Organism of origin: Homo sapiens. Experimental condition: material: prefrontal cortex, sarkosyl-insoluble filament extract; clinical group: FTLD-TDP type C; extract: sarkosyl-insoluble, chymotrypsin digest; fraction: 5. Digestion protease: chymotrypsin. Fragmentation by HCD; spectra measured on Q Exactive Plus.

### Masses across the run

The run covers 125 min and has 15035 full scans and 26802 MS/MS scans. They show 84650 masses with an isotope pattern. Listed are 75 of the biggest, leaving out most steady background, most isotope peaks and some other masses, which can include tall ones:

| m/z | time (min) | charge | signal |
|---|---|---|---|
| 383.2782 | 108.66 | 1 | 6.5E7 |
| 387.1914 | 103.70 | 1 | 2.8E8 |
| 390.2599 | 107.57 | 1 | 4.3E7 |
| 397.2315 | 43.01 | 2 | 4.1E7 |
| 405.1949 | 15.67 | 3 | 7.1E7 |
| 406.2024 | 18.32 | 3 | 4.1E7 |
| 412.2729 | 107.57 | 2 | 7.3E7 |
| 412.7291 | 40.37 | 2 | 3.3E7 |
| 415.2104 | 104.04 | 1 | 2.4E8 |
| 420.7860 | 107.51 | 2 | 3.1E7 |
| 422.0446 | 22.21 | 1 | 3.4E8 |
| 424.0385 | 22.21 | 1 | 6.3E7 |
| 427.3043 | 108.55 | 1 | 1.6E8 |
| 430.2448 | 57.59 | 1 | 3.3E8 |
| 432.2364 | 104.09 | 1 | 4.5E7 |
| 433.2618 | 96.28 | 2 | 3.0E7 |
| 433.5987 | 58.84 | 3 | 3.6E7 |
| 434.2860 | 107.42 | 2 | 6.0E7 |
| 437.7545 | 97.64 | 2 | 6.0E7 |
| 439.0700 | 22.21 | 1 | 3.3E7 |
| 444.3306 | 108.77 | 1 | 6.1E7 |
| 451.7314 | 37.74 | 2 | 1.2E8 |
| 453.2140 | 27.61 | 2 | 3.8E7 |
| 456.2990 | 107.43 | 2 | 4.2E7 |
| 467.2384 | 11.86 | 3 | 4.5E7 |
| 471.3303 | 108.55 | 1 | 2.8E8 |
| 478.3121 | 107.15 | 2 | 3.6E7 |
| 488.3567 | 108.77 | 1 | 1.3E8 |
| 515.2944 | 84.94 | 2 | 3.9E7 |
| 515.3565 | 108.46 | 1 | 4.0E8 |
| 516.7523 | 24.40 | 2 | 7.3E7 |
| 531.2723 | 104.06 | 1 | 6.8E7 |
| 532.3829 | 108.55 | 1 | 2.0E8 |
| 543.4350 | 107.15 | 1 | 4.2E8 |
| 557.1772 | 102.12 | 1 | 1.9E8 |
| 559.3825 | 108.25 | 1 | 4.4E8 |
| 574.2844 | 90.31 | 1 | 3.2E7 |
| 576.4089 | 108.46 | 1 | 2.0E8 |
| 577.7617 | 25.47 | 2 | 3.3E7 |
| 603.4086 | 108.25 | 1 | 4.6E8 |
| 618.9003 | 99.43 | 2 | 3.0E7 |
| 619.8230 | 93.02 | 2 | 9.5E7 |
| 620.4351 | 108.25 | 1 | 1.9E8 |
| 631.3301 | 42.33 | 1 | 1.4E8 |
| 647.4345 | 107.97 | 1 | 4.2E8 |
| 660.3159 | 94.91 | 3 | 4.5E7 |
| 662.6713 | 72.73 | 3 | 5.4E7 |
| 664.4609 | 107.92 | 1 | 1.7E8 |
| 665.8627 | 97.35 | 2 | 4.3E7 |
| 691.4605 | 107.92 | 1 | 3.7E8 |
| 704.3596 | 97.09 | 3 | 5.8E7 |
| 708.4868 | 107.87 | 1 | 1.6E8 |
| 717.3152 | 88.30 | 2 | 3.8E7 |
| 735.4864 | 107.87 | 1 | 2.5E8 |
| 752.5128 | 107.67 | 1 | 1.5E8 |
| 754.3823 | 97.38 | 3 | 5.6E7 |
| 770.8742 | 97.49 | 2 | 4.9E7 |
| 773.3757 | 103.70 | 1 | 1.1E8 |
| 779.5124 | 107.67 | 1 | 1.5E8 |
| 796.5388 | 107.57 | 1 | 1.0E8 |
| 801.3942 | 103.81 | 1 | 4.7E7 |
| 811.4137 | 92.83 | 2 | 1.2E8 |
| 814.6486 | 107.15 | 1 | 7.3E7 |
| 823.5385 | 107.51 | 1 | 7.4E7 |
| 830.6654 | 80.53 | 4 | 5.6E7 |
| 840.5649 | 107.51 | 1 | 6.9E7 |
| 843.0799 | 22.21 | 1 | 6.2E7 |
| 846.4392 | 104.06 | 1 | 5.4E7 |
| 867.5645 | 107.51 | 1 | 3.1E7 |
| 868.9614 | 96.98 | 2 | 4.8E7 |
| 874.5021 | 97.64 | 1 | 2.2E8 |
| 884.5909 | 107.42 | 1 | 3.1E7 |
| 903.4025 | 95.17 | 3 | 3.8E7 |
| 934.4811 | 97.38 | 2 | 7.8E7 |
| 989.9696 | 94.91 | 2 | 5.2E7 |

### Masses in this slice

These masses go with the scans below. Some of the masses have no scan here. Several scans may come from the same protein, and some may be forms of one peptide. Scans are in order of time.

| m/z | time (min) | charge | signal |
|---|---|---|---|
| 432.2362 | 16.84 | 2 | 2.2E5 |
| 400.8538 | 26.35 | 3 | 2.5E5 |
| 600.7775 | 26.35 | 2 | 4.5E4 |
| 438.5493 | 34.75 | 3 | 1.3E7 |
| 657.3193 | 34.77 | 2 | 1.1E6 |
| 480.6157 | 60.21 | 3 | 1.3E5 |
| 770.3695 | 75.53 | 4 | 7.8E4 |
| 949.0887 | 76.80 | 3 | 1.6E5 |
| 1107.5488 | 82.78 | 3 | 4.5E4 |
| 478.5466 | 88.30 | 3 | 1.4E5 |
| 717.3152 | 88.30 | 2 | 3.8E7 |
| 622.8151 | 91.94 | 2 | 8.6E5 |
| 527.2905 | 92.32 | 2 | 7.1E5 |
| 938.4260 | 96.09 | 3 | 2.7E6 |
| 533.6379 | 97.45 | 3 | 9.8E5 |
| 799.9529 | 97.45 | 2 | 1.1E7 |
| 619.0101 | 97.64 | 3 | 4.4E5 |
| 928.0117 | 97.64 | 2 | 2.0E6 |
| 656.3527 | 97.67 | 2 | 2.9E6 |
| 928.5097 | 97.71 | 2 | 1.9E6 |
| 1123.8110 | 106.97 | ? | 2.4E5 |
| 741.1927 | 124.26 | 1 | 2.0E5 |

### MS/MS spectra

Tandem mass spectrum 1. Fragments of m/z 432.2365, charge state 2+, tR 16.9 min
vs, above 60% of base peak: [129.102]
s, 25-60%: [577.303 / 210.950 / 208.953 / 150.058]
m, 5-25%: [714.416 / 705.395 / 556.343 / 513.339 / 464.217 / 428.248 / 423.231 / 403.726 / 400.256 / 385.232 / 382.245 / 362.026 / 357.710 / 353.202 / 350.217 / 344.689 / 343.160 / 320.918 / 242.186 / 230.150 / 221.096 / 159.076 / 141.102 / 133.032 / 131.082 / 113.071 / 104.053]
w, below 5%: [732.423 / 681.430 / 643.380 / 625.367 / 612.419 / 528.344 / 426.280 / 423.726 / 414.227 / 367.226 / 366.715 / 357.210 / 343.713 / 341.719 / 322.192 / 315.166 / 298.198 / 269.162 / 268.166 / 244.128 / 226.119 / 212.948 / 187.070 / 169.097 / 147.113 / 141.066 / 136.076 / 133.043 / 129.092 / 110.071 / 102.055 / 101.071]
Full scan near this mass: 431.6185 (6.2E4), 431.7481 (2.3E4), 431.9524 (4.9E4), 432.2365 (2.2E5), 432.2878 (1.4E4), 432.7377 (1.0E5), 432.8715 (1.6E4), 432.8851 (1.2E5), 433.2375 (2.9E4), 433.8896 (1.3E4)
Annotation:
* 150.058 = y1+ +M
* 221.096 = y2+ +A
* 464.217 = y4+ +KD
* 577.303 = y5+ +I
* 705.395 = y6+ +K
* 353.202 = y6++
* 403.726 = y7++ +T
* 159.076 = b2+ +GT
* 400.256 = b4+ +KI
* 528.344 = b5+ +K
* 643.380 = b6+ +D
* 322.192 = b6++
* 714.416 = b7+ +A
* 357.710 = b7++
* 344.689 = y6-NH3++
* 141.066 = b2-H2O+
* 269.162 = b3-H2O+
* 382.245 = b4-H2O+
* 625.367 = b6-H2O+
* 131.082 = a2+
* 423.231 = precursor-H2O++
* 423.726 = precursor-NH3++
* 187.070 = internal-DA
* 230.150 = internal-TK
* 242.186 = internal-KI
* 244.128 = internal-KD
* 315.166 = internal-KDA
* 357.210 = internal-IKD
* 428.248 = internal-IKDA
* 104.053 = immonium M
Plausible peptides:
1. GTKIKDAM | 99%
Protein: Chymotrypsinogen A (P00766, Bos taurus), a common contaminant

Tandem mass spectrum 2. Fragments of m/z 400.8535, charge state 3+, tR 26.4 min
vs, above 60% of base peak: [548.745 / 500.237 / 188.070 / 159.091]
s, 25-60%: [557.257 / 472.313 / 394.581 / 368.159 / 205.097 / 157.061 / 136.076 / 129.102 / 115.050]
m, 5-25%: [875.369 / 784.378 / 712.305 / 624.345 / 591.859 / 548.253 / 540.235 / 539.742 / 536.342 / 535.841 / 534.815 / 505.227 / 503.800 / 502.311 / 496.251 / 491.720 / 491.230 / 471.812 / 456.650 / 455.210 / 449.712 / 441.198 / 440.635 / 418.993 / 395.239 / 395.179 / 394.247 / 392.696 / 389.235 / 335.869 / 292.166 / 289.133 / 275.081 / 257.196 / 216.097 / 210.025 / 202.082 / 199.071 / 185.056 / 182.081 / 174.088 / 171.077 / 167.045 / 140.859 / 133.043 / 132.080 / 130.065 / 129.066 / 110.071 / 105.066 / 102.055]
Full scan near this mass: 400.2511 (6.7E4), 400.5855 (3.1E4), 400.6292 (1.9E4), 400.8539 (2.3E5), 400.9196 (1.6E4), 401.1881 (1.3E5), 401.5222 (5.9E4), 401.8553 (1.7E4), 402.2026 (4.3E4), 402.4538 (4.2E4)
Annotation:
* 205.097 = y1+ +W
* 368.159 = y2+ +Y
* 496.251 = y3+ +K
* 624.345 = y4+ +K
* 784.378 = y5+ +C(+57.02)
* 392.696 = y5++
* 449.712 = y6++ +N
* 500.237 = y7++ +T
* 557.257 = y8++ +N
* 202.082 = b2+ +SN
* 441.198 = y6-NH3++
* 491.230 = y7-H2O++
* 491.720 = y7-NH3++
* 548.253 = y8-H2O++
* 548.745 = y8-NH3++
* 185.056 = b2-NH3+
* 174.088 = a2+
* 395.179 = precursor-NH3+++
* 216.097 = internal-NT
* 257.196 = internal-KK
* 275.081 = internal-NC(+57.02)
* 289.133 = internal-C(+57.02)K
* 292.166 = internal-KY
* 133.043 = immonium C(cam)
* 136.076 = immonium Y
* 159.091 = immonium W
Plausible peptides:
1. SNTNC(+57.02)KKYW | 99%
Protein: Chymotrypsinogen A (P00766, Bos taurus), a common contaminant

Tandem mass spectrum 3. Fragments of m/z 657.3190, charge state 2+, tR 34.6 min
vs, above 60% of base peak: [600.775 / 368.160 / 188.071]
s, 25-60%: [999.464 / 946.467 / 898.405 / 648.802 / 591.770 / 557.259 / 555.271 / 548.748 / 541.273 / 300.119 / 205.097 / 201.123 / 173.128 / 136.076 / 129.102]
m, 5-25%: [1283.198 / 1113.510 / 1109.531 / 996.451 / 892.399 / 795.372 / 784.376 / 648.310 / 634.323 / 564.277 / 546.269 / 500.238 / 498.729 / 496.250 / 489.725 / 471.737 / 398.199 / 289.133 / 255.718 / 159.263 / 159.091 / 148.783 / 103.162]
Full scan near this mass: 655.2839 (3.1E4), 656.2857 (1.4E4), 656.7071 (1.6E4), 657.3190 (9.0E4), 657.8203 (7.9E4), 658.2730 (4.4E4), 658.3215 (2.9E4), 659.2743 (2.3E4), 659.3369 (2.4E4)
Compared with scan 2, this peptide measures about 113.08 Da heavier. The peaks in common include scan 2's y1+, y2+, y3+, y5+, y7++ and y8++.
Annotation:
* 205.097 = y1+ +W
* 368.160 = y2+ +Y
* 496.250 = y3+ +K
* 784.376 = y5+ +C(+57.02)K
* 999.464 = y7+ +TN
* 500.238 = y7++
* 1113.510 = y8+ +N
* 557.259 = y8++
* 600.775 = y9++ +S
* 201.123 = b2+ +LS
* 946.467 = b8+
* 1109.531 = b9+ +Y
* 555.271 = b9++
* 548.748 = y8-NH3++
* 591.770 = y9-H2O++
* 398.199 = b4-H2O+
* 546.269 = b9-H2O++
* 173.128 = a2+
* 648.310 = precursor-H2O++
* 648.802 = precursor-NH3++
* 289.133 = internal-C(+57.02)K
* 136.076 = immonium Y
* 159.091 = immonium W
Plausible peptides:
1. LSNTNC(+57.02)KKYW | 99%
Protein: Chymotrypsinogen A (P00766, Bos taurus), a common contaminant

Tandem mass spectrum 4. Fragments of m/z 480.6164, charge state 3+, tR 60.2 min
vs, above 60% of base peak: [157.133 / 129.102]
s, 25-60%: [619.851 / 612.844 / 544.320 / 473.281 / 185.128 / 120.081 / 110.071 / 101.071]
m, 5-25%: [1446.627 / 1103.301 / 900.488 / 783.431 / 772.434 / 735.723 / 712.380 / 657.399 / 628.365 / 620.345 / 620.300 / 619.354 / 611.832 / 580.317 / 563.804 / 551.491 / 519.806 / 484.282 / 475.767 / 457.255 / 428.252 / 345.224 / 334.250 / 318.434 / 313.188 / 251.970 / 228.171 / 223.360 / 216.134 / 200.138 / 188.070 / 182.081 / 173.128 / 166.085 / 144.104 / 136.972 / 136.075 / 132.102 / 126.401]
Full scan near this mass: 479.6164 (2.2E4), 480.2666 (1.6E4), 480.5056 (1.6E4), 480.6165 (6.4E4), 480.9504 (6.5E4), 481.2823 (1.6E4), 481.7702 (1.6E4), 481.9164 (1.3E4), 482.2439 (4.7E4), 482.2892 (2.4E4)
Annotation:
* 132.102 = y1+ +L
* 345.224 = y3+ +GR
* 473.281 = y4+ +Q
* 544.320 = y5+ +A
* 657.399 = y6+ +L
* 772.434 = y7+ +D
* 900.488 = y8+ +Q
* 628.365 = y11++ +QVK
* 185.128 = b2+ +AL
* 313.188 = b3+ +Q
* 783.431 = b7+
* 484.282 = b9++ +LA
* 619.354 = y11-H2O++
* 619.851 = y11-NH3++
* 475.767 = b9-NH3++
* 157.133 = a2+
* 228.171 = internal-VK
* 101.071 = immonium Q
Plausible peptides:
1. ALQVKQDLAQGRL | 99%
Protein: FERM, ARHGEF and pleckstrin domain-containing protein 1 (FARP1, Q9Y4F1)

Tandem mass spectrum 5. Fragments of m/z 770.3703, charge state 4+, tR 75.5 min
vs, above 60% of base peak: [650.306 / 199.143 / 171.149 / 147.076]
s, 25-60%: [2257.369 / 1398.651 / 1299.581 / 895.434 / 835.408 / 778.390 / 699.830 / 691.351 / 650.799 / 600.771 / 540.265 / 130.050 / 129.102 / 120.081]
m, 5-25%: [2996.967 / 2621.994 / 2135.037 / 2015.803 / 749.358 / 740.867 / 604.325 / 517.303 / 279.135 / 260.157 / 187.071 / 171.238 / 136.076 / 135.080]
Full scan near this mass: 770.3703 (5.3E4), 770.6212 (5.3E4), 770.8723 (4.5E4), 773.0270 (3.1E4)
Annotation:
* 147.076 = y1+ +Q
* 260.157 = y2+ +I
* 517.303 = y4+ +EK
* 604.325 = y5+ +S
* 691.351 = y6+ +S
* 778.390 = y7+ +S
* 835.408 = y8+ +G
* 199.143 = b2+ +VV
* 895.434 = b9+
* 1299.581 = b13+
* 650.306 = b13++
* 1398.651 = b14+ +V
* 699.830 = b14++
* 749.358 = b15++ +V
* 130.050 = y1-NH3+
* 540.265 = b11-H2O++
* 171.149 = a2+
* 187.071 = internal-GE
* 120.081 = immonium F
Plausible peptides:
1. VVTAAHC(+57.02)GVTTSDVVVAGEFDQGSSSEKIQ | 90%
Protein: Chymotrypsinogen A (P00766, Bos taurus), a common contaminant

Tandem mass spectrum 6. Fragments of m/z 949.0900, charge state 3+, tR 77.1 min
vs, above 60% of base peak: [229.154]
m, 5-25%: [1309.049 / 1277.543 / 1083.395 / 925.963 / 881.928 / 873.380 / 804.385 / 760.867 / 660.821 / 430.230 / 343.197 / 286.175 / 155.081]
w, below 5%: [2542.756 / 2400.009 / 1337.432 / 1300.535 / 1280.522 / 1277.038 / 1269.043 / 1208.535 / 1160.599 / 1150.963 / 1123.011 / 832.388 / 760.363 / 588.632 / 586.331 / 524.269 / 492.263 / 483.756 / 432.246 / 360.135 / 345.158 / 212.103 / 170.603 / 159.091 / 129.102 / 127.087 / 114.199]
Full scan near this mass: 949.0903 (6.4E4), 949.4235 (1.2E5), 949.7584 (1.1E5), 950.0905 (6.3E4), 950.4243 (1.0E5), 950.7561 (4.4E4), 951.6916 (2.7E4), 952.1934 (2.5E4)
Annotation:
* 229.154 = y2+ +PL
* 286.175 = y3+ +G
* 343.197 = y4+ +G
* 430.230 = y5+ +S
* 1083.395 = y11+
* 345.158 = b3+ +WGT
* 586.331 = b5+ +KI
* 524.269 = b9++
* 1160.599 = b10+ +I
* 660.821 = b11++ +C(+57.02)
* 760.363 = b14++ +AGA
* 832.388 = b16++ +SG
* 881.928 = b17++ +V
* 1208.535 = b23++
* 1280.522 = b25++ +SG
* 1309.049 = b26++ +G
* 1300.535 = b26-NH3++
* 127.087 = internal-GP-CO
* 155.081 = internal-GP
* 212.103 = internal-GGP
* 159.091 = immonium W
* 760.867 = b14++ isotope
Plausible peptides:
1. WGTKIKDAM(+15.99)IC(+57.02)AGASGVSSC(+57.02)M(+15.99)GDSGGPL | 90%
Protein: Chymotrypsinogen A (P00766, Bos taurus), a common contaminant

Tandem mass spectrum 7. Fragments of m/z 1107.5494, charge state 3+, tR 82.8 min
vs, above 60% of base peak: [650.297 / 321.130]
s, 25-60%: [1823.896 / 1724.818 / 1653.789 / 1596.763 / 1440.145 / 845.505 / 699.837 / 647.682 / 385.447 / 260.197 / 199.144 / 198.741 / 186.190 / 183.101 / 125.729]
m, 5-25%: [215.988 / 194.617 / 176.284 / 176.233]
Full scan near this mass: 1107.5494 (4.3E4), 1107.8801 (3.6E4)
Compared with scan 5, the neutral mass is about 242.17 Da heavier. The peaks in common include that scan's b2+, b13++ and b14++.
Annotation:
* 260.197 = y2+ +KL
* 845.505 = y7+
* 1596.763 = y14+
* 1653.789 = y15+ +G
* 1724.818 = y16+ +A
* 1823.896 = y17+ +V
* 199.144 = b2+ +VV
* 650.297 = b13++
* 699.837 = b14++ +V
Plausible peptides:
1. VVTAAHC(+57.02)GVTTSDVVVAGEFDQ(+0.98)GSSSEKIQKL | 50%
2. VVTAAHC(+57.02)GVTTSDVVVAGEFDQGSSSEKIQ(+0.98)KL | 20%
3. VVTAAHC(+57.02)GVTTSDVVVAGEFDQGSSSEKIQKL selected as M+1 | 10%
4. none of these | 20%
Protein: Chymotrypsinogen A (P00766, Bos taurus), a common contaminant, if the peptide is right

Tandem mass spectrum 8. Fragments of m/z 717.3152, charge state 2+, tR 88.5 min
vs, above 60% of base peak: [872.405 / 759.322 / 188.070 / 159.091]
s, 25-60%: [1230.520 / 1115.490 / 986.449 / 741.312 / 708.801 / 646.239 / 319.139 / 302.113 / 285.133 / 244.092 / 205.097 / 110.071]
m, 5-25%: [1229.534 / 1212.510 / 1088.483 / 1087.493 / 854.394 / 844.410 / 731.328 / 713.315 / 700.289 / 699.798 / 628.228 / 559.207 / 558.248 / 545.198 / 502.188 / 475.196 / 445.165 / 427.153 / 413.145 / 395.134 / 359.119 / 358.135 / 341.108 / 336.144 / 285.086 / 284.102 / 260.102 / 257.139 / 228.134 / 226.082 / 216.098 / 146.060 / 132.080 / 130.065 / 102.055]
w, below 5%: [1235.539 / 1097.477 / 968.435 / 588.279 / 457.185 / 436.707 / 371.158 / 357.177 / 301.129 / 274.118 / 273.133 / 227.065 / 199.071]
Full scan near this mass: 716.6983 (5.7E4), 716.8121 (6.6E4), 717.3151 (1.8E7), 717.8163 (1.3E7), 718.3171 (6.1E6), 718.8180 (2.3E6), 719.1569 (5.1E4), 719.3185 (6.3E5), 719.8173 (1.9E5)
Annotation:
* 205.097 = y1+ +W
* 319.139 = y2+ +N
* 285.133 = b2+ +HF
* 445.165 = b3+ +C(+57.02)
* 502.188 = b4+ +G
* 559.207 = b5+ +G
* 646.239 = b6+ +S
* 759.322 = b7+ +L
* 872.405 = b8+ +I
* 436.707 = b8++
* 986.449 = b9+ +N
* 1115.490 = b10+ +E
* 558.248 = b10++
* 1229.534 = b11+ +N
* 301.129 = y2-H2O+
* 302.113 = y2-NH3+
* 545.198 = y4-NH3+
* 427.153 = b3-H2O+
* 628.228 = b6-H2O+
* 741.312 = b7-H2O+
* 371.158 = b7-H2O++
* 854.394 = b8-H2O+
* 968.435 = b9-H2O+
* 1097.477 = b10-H2O+
* 1212.510 = b11-NH3+
* 257.139 = a2+
* 731.328 = a7+
* 844.410 = a8+
* 1087.493 = a10+
* 708.801 = precursor-NH3++
* 216.098 = internal-NE-CO
* 226.082 = internal-NE-H2O
* 228.134 = internal-IN
* 244.092 = internal-NE
* 357.177 = internal-INE
* 358.135 = internal-NEN
* 102.055 = immonium E
* 110.071 = immonium H
* 159.091 = immonium W
Plausible peptides:
1. HFC(+57.02)GGSLINENW | 99%
Protein: Chymotrypsinogen A (P00766, Bos taurus), a common contaminant

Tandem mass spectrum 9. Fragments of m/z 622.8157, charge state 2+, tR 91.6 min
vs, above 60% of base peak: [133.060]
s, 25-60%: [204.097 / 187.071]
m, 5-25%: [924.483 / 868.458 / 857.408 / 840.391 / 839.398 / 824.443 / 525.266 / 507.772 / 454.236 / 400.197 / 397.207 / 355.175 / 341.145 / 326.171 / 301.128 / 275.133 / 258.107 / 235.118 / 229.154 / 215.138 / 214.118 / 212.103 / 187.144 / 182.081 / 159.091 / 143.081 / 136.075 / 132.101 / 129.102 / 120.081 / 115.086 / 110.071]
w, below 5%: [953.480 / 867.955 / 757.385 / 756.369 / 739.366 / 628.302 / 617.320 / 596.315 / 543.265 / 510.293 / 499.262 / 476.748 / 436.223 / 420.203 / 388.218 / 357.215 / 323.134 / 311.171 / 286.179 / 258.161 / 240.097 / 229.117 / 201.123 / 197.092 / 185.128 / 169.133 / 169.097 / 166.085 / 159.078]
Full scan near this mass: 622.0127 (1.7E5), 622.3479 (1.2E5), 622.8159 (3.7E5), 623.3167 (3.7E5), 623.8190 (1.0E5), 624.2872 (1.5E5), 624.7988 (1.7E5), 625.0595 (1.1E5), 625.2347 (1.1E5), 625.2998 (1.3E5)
Annotation:
* 133.060 = y1+ +N
* 204.097 = y2+ +A
* 275.133 = y3+ +A
* 388.218 = y4+ +L
* 617.320 = y6+ +QT
* 214.118 = b2+ +VN
* 400.197 = b3+ +W
* 499.262 = b4+ +V
* 628.302 = b5+ +Q(+0.98)
* 756.369 = b6+ +Q
* 857.408 = b7+ +T
* 187.071 = y2-NH3+
* 258.107 = y3-NH3+
* 197.092 = b2-NH3+
* 839.398 = b7-H2O+
* 840.391 = b7-NH3+
* 953.480 = b8-NH3+
* 115.086 = internal-AA-CO
* 143.081 = internal-AA
* 185.128 = internal-LA
* 187.144 = internal-TL-CO
* 201.123 = internal-VQ(+0.98)-CO
* 215.138 = internal-TL
* 229.117 = internal-VQ(+0.98)
* 301.128 = internal-NW
* 357.215 = internal-TLAA
* 159.091 = immonium W
Plausible peptides:
1. VNWVQ(+0.98)QTLAAN | 98%
Protein: Chymotrypsinogen A (P00766, Bos taurus), a common contaminant

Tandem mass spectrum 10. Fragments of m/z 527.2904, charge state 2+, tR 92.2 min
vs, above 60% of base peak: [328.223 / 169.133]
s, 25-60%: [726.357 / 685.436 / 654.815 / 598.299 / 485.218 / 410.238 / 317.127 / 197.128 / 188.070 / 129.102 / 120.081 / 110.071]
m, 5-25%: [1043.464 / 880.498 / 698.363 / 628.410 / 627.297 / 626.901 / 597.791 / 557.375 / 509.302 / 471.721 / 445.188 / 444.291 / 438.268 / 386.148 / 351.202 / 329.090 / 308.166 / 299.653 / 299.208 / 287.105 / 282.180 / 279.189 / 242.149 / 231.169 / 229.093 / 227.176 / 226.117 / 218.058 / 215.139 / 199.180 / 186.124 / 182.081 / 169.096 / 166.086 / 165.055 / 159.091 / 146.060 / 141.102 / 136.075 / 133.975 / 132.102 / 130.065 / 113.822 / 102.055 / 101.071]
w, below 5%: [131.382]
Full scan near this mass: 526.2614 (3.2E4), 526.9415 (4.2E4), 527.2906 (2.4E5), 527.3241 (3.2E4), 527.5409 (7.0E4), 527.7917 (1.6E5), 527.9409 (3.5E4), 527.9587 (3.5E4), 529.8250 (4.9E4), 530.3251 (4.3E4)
Annotation:
* 132.102 = y1+ +L
* 231.169 = y2+ +V
* 328.223 = y3+ +P
* 218.058 = b2+ +C(+57.02)G
* 317.127 = b3+ +V
* 485.218 = b5+ +PA
* 598.299 = b6+ +I
* 726.357 = b7+ +Q
* 438.268 = y4-H2O+
* 698.363 = a7+
* 282.180 = internal-PAI
* 410.238 = internal-PAIQ
* 101.071 = immonium Q
Plausible peptides:
1. C(+57.02)GVPAIQPVL | 99%
Protein: Chymotrypsinogen A (P00766, Bos taurus), a common contaminant
Likely co-fragmented peptide: HKSLERAEAGDNLGALVRGL (4+, m/z 527.29): y4+ 444.291, y5+ 557.375, y6+ 628.410, y7+ 685.436

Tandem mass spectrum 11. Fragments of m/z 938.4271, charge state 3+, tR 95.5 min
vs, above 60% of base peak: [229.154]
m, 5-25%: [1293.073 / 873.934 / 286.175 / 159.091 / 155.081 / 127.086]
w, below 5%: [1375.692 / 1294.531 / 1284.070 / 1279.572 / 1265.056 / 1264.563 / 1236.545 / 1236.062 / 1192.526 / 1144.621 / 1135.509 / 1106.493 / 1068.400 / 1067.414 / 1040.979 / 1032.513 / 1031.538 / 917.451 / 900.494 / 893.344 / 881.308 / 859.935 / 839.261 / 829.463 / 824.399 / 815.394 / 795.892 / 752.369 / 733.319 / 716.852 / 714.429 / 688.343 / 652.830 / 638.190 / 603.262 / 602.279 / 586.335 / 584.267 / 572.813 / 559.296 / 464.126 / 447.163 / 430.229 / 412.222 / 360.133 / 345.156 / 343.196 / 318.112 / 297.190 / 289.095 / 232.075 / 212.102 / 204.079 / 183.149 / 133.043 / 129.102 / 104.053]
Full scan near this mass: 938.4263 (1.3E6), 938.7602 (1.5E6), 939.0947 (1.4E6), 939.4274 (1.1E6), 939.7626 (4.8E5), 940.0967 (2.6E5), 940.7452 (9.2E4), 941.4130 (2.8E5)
Compared with scan 6, the neutral mass is about 31.99 Da lighter. Recurring here: scan 6's b3+, b5+, y2+, y3+, y4+ and y5+. Moved by the same mass, divided by the ion's charge: scan 6's b23++ to 1192.526, b26++ to 1293.073.
Annotation:
* 229.154 = y2+ +PL
* 286.175 = y3+ +G
* 343.196 = y4+ +G
* 430.229 = y5+ +S
* 602.279 = y7+ +GD
* 733.319 = y8+ +M
* 893.344 = y9+ +C(+57.02)
* 1067.414 = y11+ +SS
* 345.156 = b3+ +WGT
* 586.335 = b5+ +KI
* 714.429 = b6+ +K
* 829.463 = b7+ +D
* 900.494 = b8+ +A
* 1031.538 = b9+ +M
* 1144.621 = b10+ +I
* 572.813 = b10++
* 652.830 = b11++ +C(+57.02)
* 1375.692 = b12+ +A
* 688.343 = b12++
* 716.852 = b13++ +G
* 752.369 = b14++ +A
* 795.892 = b15++ +S
* 824.399 = b16++ +G
* 873.934 = b17++ +V
* 917.451 = b18++ +S
* 1040.979 = b20++ +SC(+57.02)
* 1106.493 = b21++ +M
* 1192.526 = b23++ +GD
* 1236.062 = b24++ +S
* 1264.563 = b25++ +G
* 1293.073 = b26++ +G
* 412.222 = y5-H2O+
* 584.267 = y7-H2O+
* 815.394 = b16-H2O++
* 1284.070 = b26-H2O++
* 127.086 = internal-GP-CO
* 155.081 = internal-GP
* 204.079 = internal-C(+57.02)A-CO
* 212.102 = internal-GGP
* 232.075 = internal-C(+57.02)A
* 289.095 = internal-C(+57.02)AG
* 318.112 = internal-DAM
* 360.133 = internal-C(+57.02)AGA
* 464.126 = internal-C(+57.02)MGD
* 104.053 = immonium M
* 133.043 = immonium C(cam)
* 159.091 = immonium W
* 1265.056 = b25++ isotope
Plausible peptides:
1. WGTKIKDAMIC(+57.02)AGASGVSSC(+57.02)MGDSGGPL | 99%
Protein: Chymotrypsinogen A (P00766, Bos taurus), a common contaminant

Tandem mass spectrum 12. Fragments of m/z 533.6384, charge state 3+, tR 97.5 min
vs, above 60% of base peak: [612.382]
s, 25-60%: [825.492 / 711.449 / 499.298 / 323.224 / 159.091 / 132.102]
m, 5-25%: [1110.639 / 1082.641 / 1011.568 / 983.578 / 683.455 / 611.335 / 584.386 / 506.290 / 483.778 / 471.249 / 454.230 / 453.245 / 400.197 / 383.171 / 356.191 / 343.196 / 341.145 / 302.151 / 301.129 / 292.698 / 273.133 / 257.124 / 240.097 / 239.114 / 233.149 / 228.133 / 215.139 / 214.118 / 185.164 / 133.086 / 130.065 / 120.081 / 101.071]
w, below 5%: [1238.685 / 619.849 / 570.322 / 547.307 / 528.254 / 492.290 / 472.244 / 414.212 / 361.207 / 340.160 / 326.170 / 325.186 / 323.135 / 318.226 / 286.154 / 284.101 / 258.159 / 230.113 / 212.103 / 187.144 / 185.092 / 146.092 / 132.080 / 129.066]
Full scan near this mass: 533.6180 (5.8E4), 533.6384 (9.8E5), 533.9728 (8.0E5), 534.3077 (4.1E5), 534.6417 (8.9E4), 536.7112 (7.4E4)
Annotation:
* 132.102 = y1+ +L
* 233.149 = y2+ +T
* 361.207 = y3+ +Q
* 499.298 = b5+
* 612.382 = b6+ +L
* 711.449 = b7+ +V
* 825.492 = b8+ +N
* 1011.568 = b9+ +W
* 506.290 = b9++
* 1110.639 = b10+ +V
* 619.849 = b11++ +Q
* 215.139 = y2-H2O+
* 343.196 = y3-H2O+
* 472.244 = y4-NH3+
* 570.322 = y5-H2O+
* 547.307 = b10-NH3++
* 611.335 = b11-NH3++
* 584.386 = a6+
* 683.455 = a7+
* 983.578 = a9+
* 1082.641 = a10+
* 212.103 = internal-QT-H2O
* 214.118 = internal-VN
* 228.133 = internal-VQ
* 230.113 = internal-QT
* 257.124 = internal-QQ
* 258.159 = internal-WV-CO
* 273.133 = internal-NW-CO
* 286.154 = internal-WV
* 301.129 = internal-NW
* 356.191 = internal-VQQ
* 400.197 = internal-VNW
* 414.212 = internal-WVQ
* 528.254 = internal-NWVQ
* 101.071 = immonium Q
* 159.091 = immonium W
Plausible peptides:
1. ARVTALVNWVQQTL | 99%
Protein: Chymotrypsinogen A (P00766, Bos taurus), a common contaminant

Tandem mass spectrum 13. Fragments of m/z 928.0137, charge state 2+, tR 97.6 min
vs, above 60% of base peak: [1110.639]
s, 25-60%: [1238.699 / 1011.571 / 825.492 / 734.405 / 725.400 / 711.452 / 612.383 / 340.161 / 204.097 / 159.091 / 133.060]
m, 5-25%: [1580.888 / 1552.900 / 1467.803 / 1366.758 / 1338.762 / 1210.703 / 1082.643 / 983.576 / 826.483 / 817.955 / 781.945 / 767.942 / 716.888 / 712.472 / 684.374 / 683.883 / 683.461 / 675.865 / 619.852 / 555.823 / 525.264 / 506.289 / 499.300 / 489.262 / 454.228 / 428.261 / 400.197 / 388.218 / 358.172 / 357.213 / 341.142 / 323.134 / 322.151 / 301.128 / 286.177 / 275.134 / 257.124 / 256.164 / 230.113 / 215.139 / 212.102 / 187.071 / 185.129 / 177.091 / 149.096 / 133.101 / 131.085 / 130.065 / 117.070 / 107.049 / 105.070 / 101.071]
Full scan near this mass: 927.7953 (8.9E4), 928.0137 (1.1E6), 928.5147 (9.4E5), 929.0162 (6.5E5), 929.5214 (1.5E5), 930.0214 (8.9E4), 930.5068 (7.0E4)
Relative to scan 12, the neutral mass is about 256.12 Da heavier. Recurring here: scan 12's b5+, b6+, b7+, b8+, b9+, b9++, b10+ and b11++. Moved by the same mass: that scan's y1+ to 388.218 (y4+ here), y2+ to 489.262 (y5+ here).
Annotation:
* 133.060 = y1+ +N
* 204.097 = y2+ +A
* 275.134 = y3+ +A
* 388.218 = y4+ +L
* 489.262 = y5+ +T
* 428.261 = b4+
* 499.300 = b5+ +A
* 612.383 = b6+ +L
* 711.452 = b7+ +V
* 825.492 = b8+ +N
* 1011.571 = b9+ +W
* 506.289 = b9++
* 1110.639 = b10+ +V
* 555.823 = b10++
* 1238.699 = b11+ +Q
* 619.852 = b11++
* 1366.758 = b12+ +Q
* 683.883 = b12++
* 1467.803 = b13+ +T
* 734.405 = b13++
* 1580.888 = b14+ +L
* 187.071 = y2-NH3+
* 257.124 = y3-H2O+
* 725.400 = b13-H2O++
* 781.945 = b14-H2O++
* 817.955 = b15-NH3++
* 983.576 = a9+
* 1082.643 = a10+
* 1210.703 = a11+
* 1338.762 = a12+
* 1552.900 = a14+
* 185.129 = internal-AL
* 212.102 = internal-QT-H2O
* 215.139 = internal-TL
* 230.113 = internal-QT
* 256.164 = internal-LAA
* 286.177 = internal-TAL
* 301.128 = internal-NW
* 340.161 = internal-QQT-H2O
* 357.213 = internal-TLAA
* 358.172 = internal-QQT
* 400.197 = internal-VNW
* 101.071 = immonium Q
* 159.091 = immonium W
Plausible peptides:
1. ARVTALVNWVQQTLAAN | 99%
Protein: Chymotrypsinogen A (P00766, Bos taurus), a common contaminant

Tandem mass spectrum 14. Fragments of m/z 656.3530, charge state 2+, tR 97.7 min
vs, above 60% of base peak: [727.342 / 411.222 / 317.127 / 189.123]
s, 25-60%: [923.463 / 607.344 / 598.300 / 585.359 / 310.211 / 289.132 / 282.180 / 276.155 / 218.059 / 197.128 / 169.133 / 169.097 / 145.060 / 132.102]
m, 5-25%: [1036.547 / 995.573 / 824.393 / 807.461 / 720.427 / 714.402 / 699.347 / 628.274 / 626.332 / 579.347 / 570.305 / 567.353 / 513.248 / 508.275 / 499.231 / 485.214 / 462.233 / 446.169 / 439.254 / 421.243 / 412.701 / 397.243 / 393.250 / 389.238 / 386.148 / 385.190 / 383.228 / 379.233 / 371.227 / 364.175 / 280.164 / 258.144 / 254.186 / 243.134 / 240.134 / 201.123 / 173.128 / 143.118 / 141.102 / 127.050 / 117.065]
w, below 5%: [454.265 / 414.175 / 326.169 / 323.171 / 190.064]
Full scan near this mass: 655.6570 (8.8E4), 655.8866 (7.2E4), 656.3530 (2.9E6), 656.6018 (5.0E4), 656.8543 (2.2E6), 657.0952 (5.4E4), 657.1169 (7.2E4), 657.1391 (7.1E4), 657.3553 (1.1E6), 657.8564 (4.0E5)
Relative to scan 10, the neutral mass is about 258.13 Da heavier. The peaks in common include that scan's b2+, b3+, b5+, b6+ and y1+.
Annotation:
* 132.102 = y1+ +L
* 189.123 = y2+ +G
* 276.155 = y3+ +S
* 389.238 = y4+ +L
* 585.359 = y6+ +PV
* 714.402 = y7+ +Q(+0.98)
* 995.573 = y10+ +PAI
* 218.059 = b2+ +C(+57.02)G
* 317.127 = b3+ +V
* 414.175 = b4+ +P
* 485.214 = b5+ +A
* 598.300 = b6+ +I
* 727.342 = b7+ +Q(+0.98)
* 824.393 = b8+ +P
* 923.463 = b9+ +V
* 1036.547 = b10+ +L
* 258.144 = y3-H2O+
* 371.227 = y4-H2O+
* 567.353 = y6-H2O+
* 190.064 = a2+
* 289.132 = a3+
* 570.305 = a6+
* 699.347 = a7+
* 117.065 = internal-SG-CO
* 127.050 = internal-SG-H2O
* 141.102 = internal-PA-CO
* 145.060 = internal-SG
* 169.097 = internal-PA
* 169.133 = internal-VP-CO
* 173.128 = internal-LS-CO
* 197.128 = internal-VP
* 201.123 = internal-LS
* 243.134 = internal-IQ(+0.98)
* 282.180 = internal-PAI
* 310.211 = internal-PVL
* 326.169 = internal-Q(+0.98)PV
* 397.243 = internal-PVLS
* 411.222 = internal-PAIQ(+0.98)
* 439.254 = internal-IQ(+0.98)PV
* 454.265 = internal-PVLSG
* 508.275 = internal-PAIQ(+0.98)P
* 607.344 = internal-PAIQ(+0.98)PV
Plausible peptides:
1. C(+57.02)GVPAIQ(+0.98)PVLSGL | 99%
Protein: Chymotrypsinogen A (P00766, Bos taurus), a common contaminant

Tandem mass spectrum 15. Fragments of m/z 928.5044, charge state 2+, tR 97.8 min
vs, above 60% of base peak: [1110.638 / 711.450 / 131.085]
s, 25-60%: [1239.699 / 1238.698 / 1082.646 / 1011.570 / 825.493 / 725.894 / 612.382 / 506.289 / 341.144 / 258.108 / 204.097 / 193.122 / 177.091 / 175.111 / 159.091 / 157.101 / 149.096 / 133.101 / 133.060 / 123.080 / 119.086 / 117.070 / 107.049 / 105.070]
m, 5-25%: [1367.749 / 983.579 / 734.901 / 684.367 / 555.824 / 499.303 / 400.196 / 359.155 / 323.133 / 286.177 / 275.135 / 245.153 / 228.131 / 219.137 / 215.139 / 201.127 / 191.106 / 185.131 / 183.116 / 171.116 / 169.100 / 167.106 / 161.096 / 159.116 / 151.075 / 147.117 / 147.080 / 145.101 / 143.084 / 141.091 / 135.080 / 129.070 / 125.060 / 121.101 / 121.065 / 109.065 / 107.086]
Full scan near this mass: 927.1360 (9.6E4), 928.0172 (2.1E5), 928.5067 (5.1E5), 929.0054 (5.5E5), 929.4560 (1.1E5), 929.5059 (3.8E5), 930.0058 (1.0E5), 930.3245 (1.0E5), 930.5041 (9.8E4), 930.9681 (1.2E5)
Against scan 13, this peptide measures about 0.98 Da heavier. The peaks in common include scan 13's b9+, b9++, b10+, b10++, b11+, y1+, y2+ and y3+. Shifted by that mass, divided by the ion's charge: scan 13's b12+ to 1367.749, b12++ to 684.367, b13++ to 734.901.
Annotation:
* 133.060 = y1+ +N
* 204.097 = y2+ +A
* 275.135 = y3+ +A
* 499.303 = b5+
* 612.382 = b6+ +L
* 711.450 = b7+ +V
* 825.493 = b8+ +N
* 1011.570 = b9+ +W
* 506.289 = b9++
* 1110.638 = b10+ +V
* 555.824 = b10++
* 1238.698 = b11+ +Q
* 1367.749 = b12+ +Q(+0.98)
* 684.367 = b12++
* 734.901 = b13++ +T
* 258.108 = y3-NH3+
* 725.894 = b13-H2O++
* 983.579 = a9+
* 1082.646 = a10+
* 286.177 = internal-TAL
* 341.144 = internal-QQ(+0.98)T-H2O
* 359.155 = internal-QQ(+0.98)T
* 400.196 = internal-VNW
* 159.091 = immonium W
* 1239.699 = b11+ isotope
Plausible peptides:
1. ARVTALVNWVQQ(+0.98)TLAAN | 80%
2. ARVTALVNWVQ(+0.98)QTLAAN | 20%
Protein: Chymotrypsinogen A (P00766, Bos taurus), a common contaminant

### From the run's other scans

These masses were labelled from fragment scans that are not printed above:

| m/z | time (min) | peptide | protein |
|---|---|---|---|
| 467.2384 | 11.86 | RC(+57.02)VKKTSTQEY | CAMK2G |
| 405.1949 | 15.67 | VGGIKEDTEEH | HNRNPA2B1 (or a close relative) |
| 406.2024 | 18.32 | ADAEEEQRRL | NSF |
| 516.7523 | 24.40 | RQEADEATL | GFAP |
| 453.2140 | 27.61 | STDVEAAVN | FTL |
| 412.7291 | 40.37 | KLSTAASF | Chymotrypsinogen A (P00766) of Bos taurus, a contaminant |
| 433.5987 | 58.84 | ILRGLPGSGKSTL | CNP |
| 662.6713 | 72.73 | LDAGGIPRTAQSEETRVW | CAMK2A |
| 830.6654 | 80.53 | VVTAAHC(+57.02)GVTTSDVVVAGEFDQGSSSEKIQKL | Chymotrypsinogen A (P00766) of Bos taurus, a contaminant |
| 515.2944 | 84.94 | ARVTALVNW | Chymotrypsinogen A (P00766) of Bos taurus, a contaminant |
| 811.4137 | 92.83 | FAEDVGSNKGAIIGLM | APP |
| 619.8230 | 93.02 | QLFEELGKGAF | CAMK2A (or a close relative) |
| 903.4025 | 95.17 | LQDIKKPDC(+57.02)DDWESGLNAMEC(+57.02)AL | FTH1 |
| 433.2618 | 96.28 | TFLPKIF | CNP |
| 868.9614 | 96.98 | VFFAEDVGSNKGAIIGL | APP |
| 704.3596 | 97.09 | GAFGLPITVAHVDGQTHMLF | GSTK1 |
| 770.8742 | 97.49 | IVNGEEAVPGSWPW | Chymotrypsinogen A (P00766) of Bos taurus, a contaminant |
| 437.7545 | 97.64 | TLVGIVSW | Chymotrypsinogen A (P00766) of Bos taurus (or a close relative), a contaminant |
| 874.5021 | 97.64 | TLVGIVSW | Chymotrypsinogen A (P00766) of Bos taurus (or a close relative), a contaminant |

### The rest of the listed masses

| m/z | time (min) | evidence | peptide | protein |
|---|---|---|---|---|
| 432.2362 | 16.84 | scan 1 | GTKIKDAM | Chymotrypsinogen A (P00766) of Bos taurus, a contaminant |
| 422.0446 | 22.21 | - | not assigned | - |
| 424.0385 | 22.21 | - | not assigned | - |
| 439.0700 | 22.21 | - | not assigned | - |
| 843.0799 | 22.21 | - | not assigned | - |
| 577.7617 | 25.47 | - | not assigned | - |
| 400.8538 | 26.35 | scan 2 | SNTNC(+57.02)KKYW | Chymotrypsinogen A (P00766) of Bos taurus, a contaminant |
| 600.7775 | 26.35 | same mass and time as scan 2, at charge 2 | SNTNC(+57.02)KKYW | Chymotrypsinogen A (P00766) of Bos taurus, a contaminant |
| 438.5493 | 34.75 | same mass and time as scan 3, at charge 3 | LSNTNC(+57.02)KKYW | Chymotrypsinogen A (P00766) of Bos taurus, a contaminant |
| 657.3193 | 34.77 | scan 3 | LSNTNC(+57.02)KKYW | Chymotrypsinogen A (P00766) of Bos taurus, a contaminant |
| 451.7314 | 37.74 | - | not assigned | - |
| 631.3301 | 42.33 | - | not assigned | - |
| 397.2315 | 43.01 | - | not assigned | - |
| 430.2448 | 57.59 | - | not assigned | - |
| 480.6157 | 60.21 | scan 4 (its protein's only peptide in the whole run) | ALQVKQDLAQGRL | FARP1 (rests on one peptide) |
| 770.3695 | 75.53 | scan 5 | VVTAAHC(+57.02)GVTTSDVVVAGEFDQGSSSEKIQ | Chymotrypsinogen A (P00766) of Bos taurus, a contaminant |
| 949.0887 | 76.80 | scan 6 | WGTKIKDAM(+15.99)IC(+57.02)AGASGVSSC(+57.02)M(+15.99)GDSGGPL | Chymotrypsinogen A (P00766) of Bos taurus, a contaminant |
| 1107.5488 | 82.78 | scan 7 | VVTAAHC(+57.02)GVTTSDVVVAGEFDQ(+0.98)GSSSEKIQKL (uncertain) | Chymotrypsinogen A (P00766) of Bos taurus, a contaminant, if the peptide is right |
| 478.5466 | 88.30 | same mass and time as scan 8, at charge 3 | HFC(+57.02)GGSLINENW | Chymotrypsinogen A (P00766) of Bos taurus, a contaminant |
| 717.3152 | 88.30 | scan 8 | HFC(+57.02)GGSLINENW | Chymotrypsinogen A (P00766) of Bos taurus, a contaminant |
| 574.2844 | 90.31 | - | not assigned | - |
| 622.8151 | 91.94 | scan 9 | VNWVQ(+0.98)QTLAAN | Chymotrypsinogen A (P00766) of Bos taurus, a contaminant |
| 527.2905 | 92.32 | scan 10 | C(+57.02)GVPAIQPVL | Chymotrypsinogen A (P00766) of Bos taurus, a contaminant |
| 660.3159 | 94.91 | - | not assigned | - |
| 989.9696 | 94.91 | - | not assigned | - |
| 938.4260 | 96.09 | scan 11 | WGTKIKDAMIC(+57.02)AGASGVSSC(+57.02)MGDSGGPL | Chymotrypsinogen A (P00766) of Bos taurus, a contaminant |
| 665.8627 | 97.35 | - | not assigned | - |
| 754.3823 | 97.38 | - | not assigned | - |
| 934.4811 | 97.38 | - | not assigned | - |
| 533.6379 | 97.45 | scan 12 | ARVTALVNWVQQTL | Chymotrypsinogen A (P00766) of Bos taurus, a contaminant |
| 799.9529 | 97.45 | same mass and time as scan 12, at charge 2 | ARVTALVNWVQQTL | Chymotrypsinogen A (P00766) of Bos taurus, a contaminant |
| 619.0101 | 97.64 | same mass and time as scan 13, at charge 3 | ARVTALVNWVQQTLAAN | Chymotrypsinogen A (P00766) of Bos taurus, a contaminant |
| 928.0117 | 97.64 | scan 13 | ARVTALVNWVQQTLAAN | Chymotrypsinogen A (P00766) of Bos taurus, a contaminant |
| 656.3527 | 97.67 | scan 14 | C(+57.02)GVPAIQ(+0.98)PVLSGL | Chymotrypsinogen A (P00766) of Bos taurus, a contaminant |
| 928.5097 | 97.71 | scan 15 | ARVTALVNWVQQ(+0.98)TLAAN (site uncertain) | Chymotrypsinogen A (P00766) of Bos taurus, a contaminant |
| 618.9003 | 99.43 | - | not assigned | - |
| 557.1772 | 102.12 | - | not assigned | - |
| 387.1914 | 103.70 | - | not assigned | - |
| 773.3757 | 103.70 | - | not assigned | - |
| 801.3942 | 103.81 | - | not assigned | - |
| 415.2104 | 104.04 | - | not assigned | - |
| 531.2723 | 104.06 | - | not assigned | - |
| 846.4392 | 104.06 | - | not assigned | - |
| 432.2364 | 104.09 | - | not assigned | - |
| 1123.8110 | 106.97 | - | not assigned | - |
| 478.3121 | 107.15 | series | likely an ethoxylated polymer, one of a series 44.026 Da apart in neutral mass | - |
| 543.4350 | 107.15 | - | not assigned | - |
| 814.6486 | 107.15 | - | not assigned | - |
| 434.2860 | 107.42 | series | likely an ethoxylated polymer, one of a series 44.026 Da apart in neutral mass | - |
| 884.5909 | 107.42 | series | likely an ethoxylated polymer, one of a series 44.026 Da apart in neutral mass | - |
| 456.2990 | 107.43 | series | likely an ethoxylated polymer, one of a series 44.026 Da apart in neutral mass | - |
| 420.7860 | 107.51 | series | likely an ethoxylated polymer, one of a series 44.026 Da apart in neutral mass | - |
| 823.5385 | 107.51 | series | likely an ethoxylated polymer, one of a series 44.026 Da apart in neutral mass | - |
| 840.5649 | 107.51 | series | likely an ethoxylated polymer, one of a series 44.026 Da apart in neutral mass | - |
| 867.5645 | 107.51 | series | likely an ethoxylated polymer, one of a series 44.026 Da apart in neutral mass | - |
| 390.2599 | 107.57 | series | likely an ethoxylated polymer, one of a series 44.026 Da apart in neutral mass | - |
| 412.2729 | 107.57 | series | likely an ethoxylated polymer, one of a series 44.026 Da apart in neutral mass | - |
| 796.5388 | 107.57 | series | likely an ethoxylated polymer, one of a series 44.026 Da apart in neutral mass | - |
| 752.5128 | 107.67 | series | likely an ethoxylated polymer, one of a series 44.026 Da apart in neutral mass | - |
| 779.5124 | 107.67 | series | likely an ethoxylated polymer, one of a series 44.026 Da apart in neutral mass | - |
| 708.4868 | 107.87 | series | likely an ethoxylated polymer, one of a series 44.026 Da apart in neutral mass | - |
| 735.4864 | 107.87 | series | likely an ethoxylated polymer, one of a series 44.026 Da apart in neutral mass | - |
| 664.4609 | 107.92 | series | likely an ethoxylated polymer, one of a series 44.026 Da apart in neutral mass | - |
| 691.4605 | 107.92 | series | likely an ethoxylated polymer, one of a series 44.026 Da apart in neutral mass | - |
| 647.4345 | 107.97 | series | likely an ethoxylated polymer, one of a series 44.026 Da apart in neutral mass | - |
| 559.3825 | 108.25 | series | likely an ethoxylated polymer, one of a series 44.026 Da apart in neutral mass | - |
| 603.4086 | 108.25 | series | likely an ethoxylated polymer, one of a series 44.026 Da apart in neutral mass | - |
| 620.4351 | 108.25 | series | likely an ethoxylated polymer, one of a series 44.026 Da apart in neutral mass | - |
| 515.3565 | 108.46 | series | likely an ethoxylated polymer, one of a series 44.026 Da apart in neutral mass | - |
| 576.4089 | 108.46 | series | likely an ethoxylated polymer, one of a series 44.026 Da apart in neutral mass | - |
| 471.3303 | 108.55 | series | likely an ethoxylated polymer, one of a series 44.026 Da apart in neutral mass | - |
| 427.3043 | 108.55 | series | likely an ethoxylated polymer, one of a series 44.026 Da apart in neutral mass | - |
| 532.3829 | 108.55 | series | likely an ethoxylated polymer, one of a series 44.026 Da apart in neutral mass | - |
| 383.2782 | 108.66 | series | likely an ethoxylated polymer, one of a series 44.026 Da apart in neutral mass | - |
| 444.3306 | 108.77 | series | likely an ethoxylated polymer, one of a series 44.026 Da apart in neutral mass | - |
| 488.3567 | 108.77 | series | likely an ethoxylated polymer, one of a series 44.026 Da apart in neutral mass | - |
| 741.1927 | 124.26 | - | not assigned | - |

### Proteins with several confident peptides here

- Scans 1, 2, 3, 5, 6, 8, 9, 10, 11, 12, 13, 14 and 15: 11 peptides of Chymotrypsinogen A (P00766, Bos taurus), a common contaminant. These scans cover residues 1-13, 40-81, 163-199 and 229-245 of its 245 residues. Scan 7 may belong here too.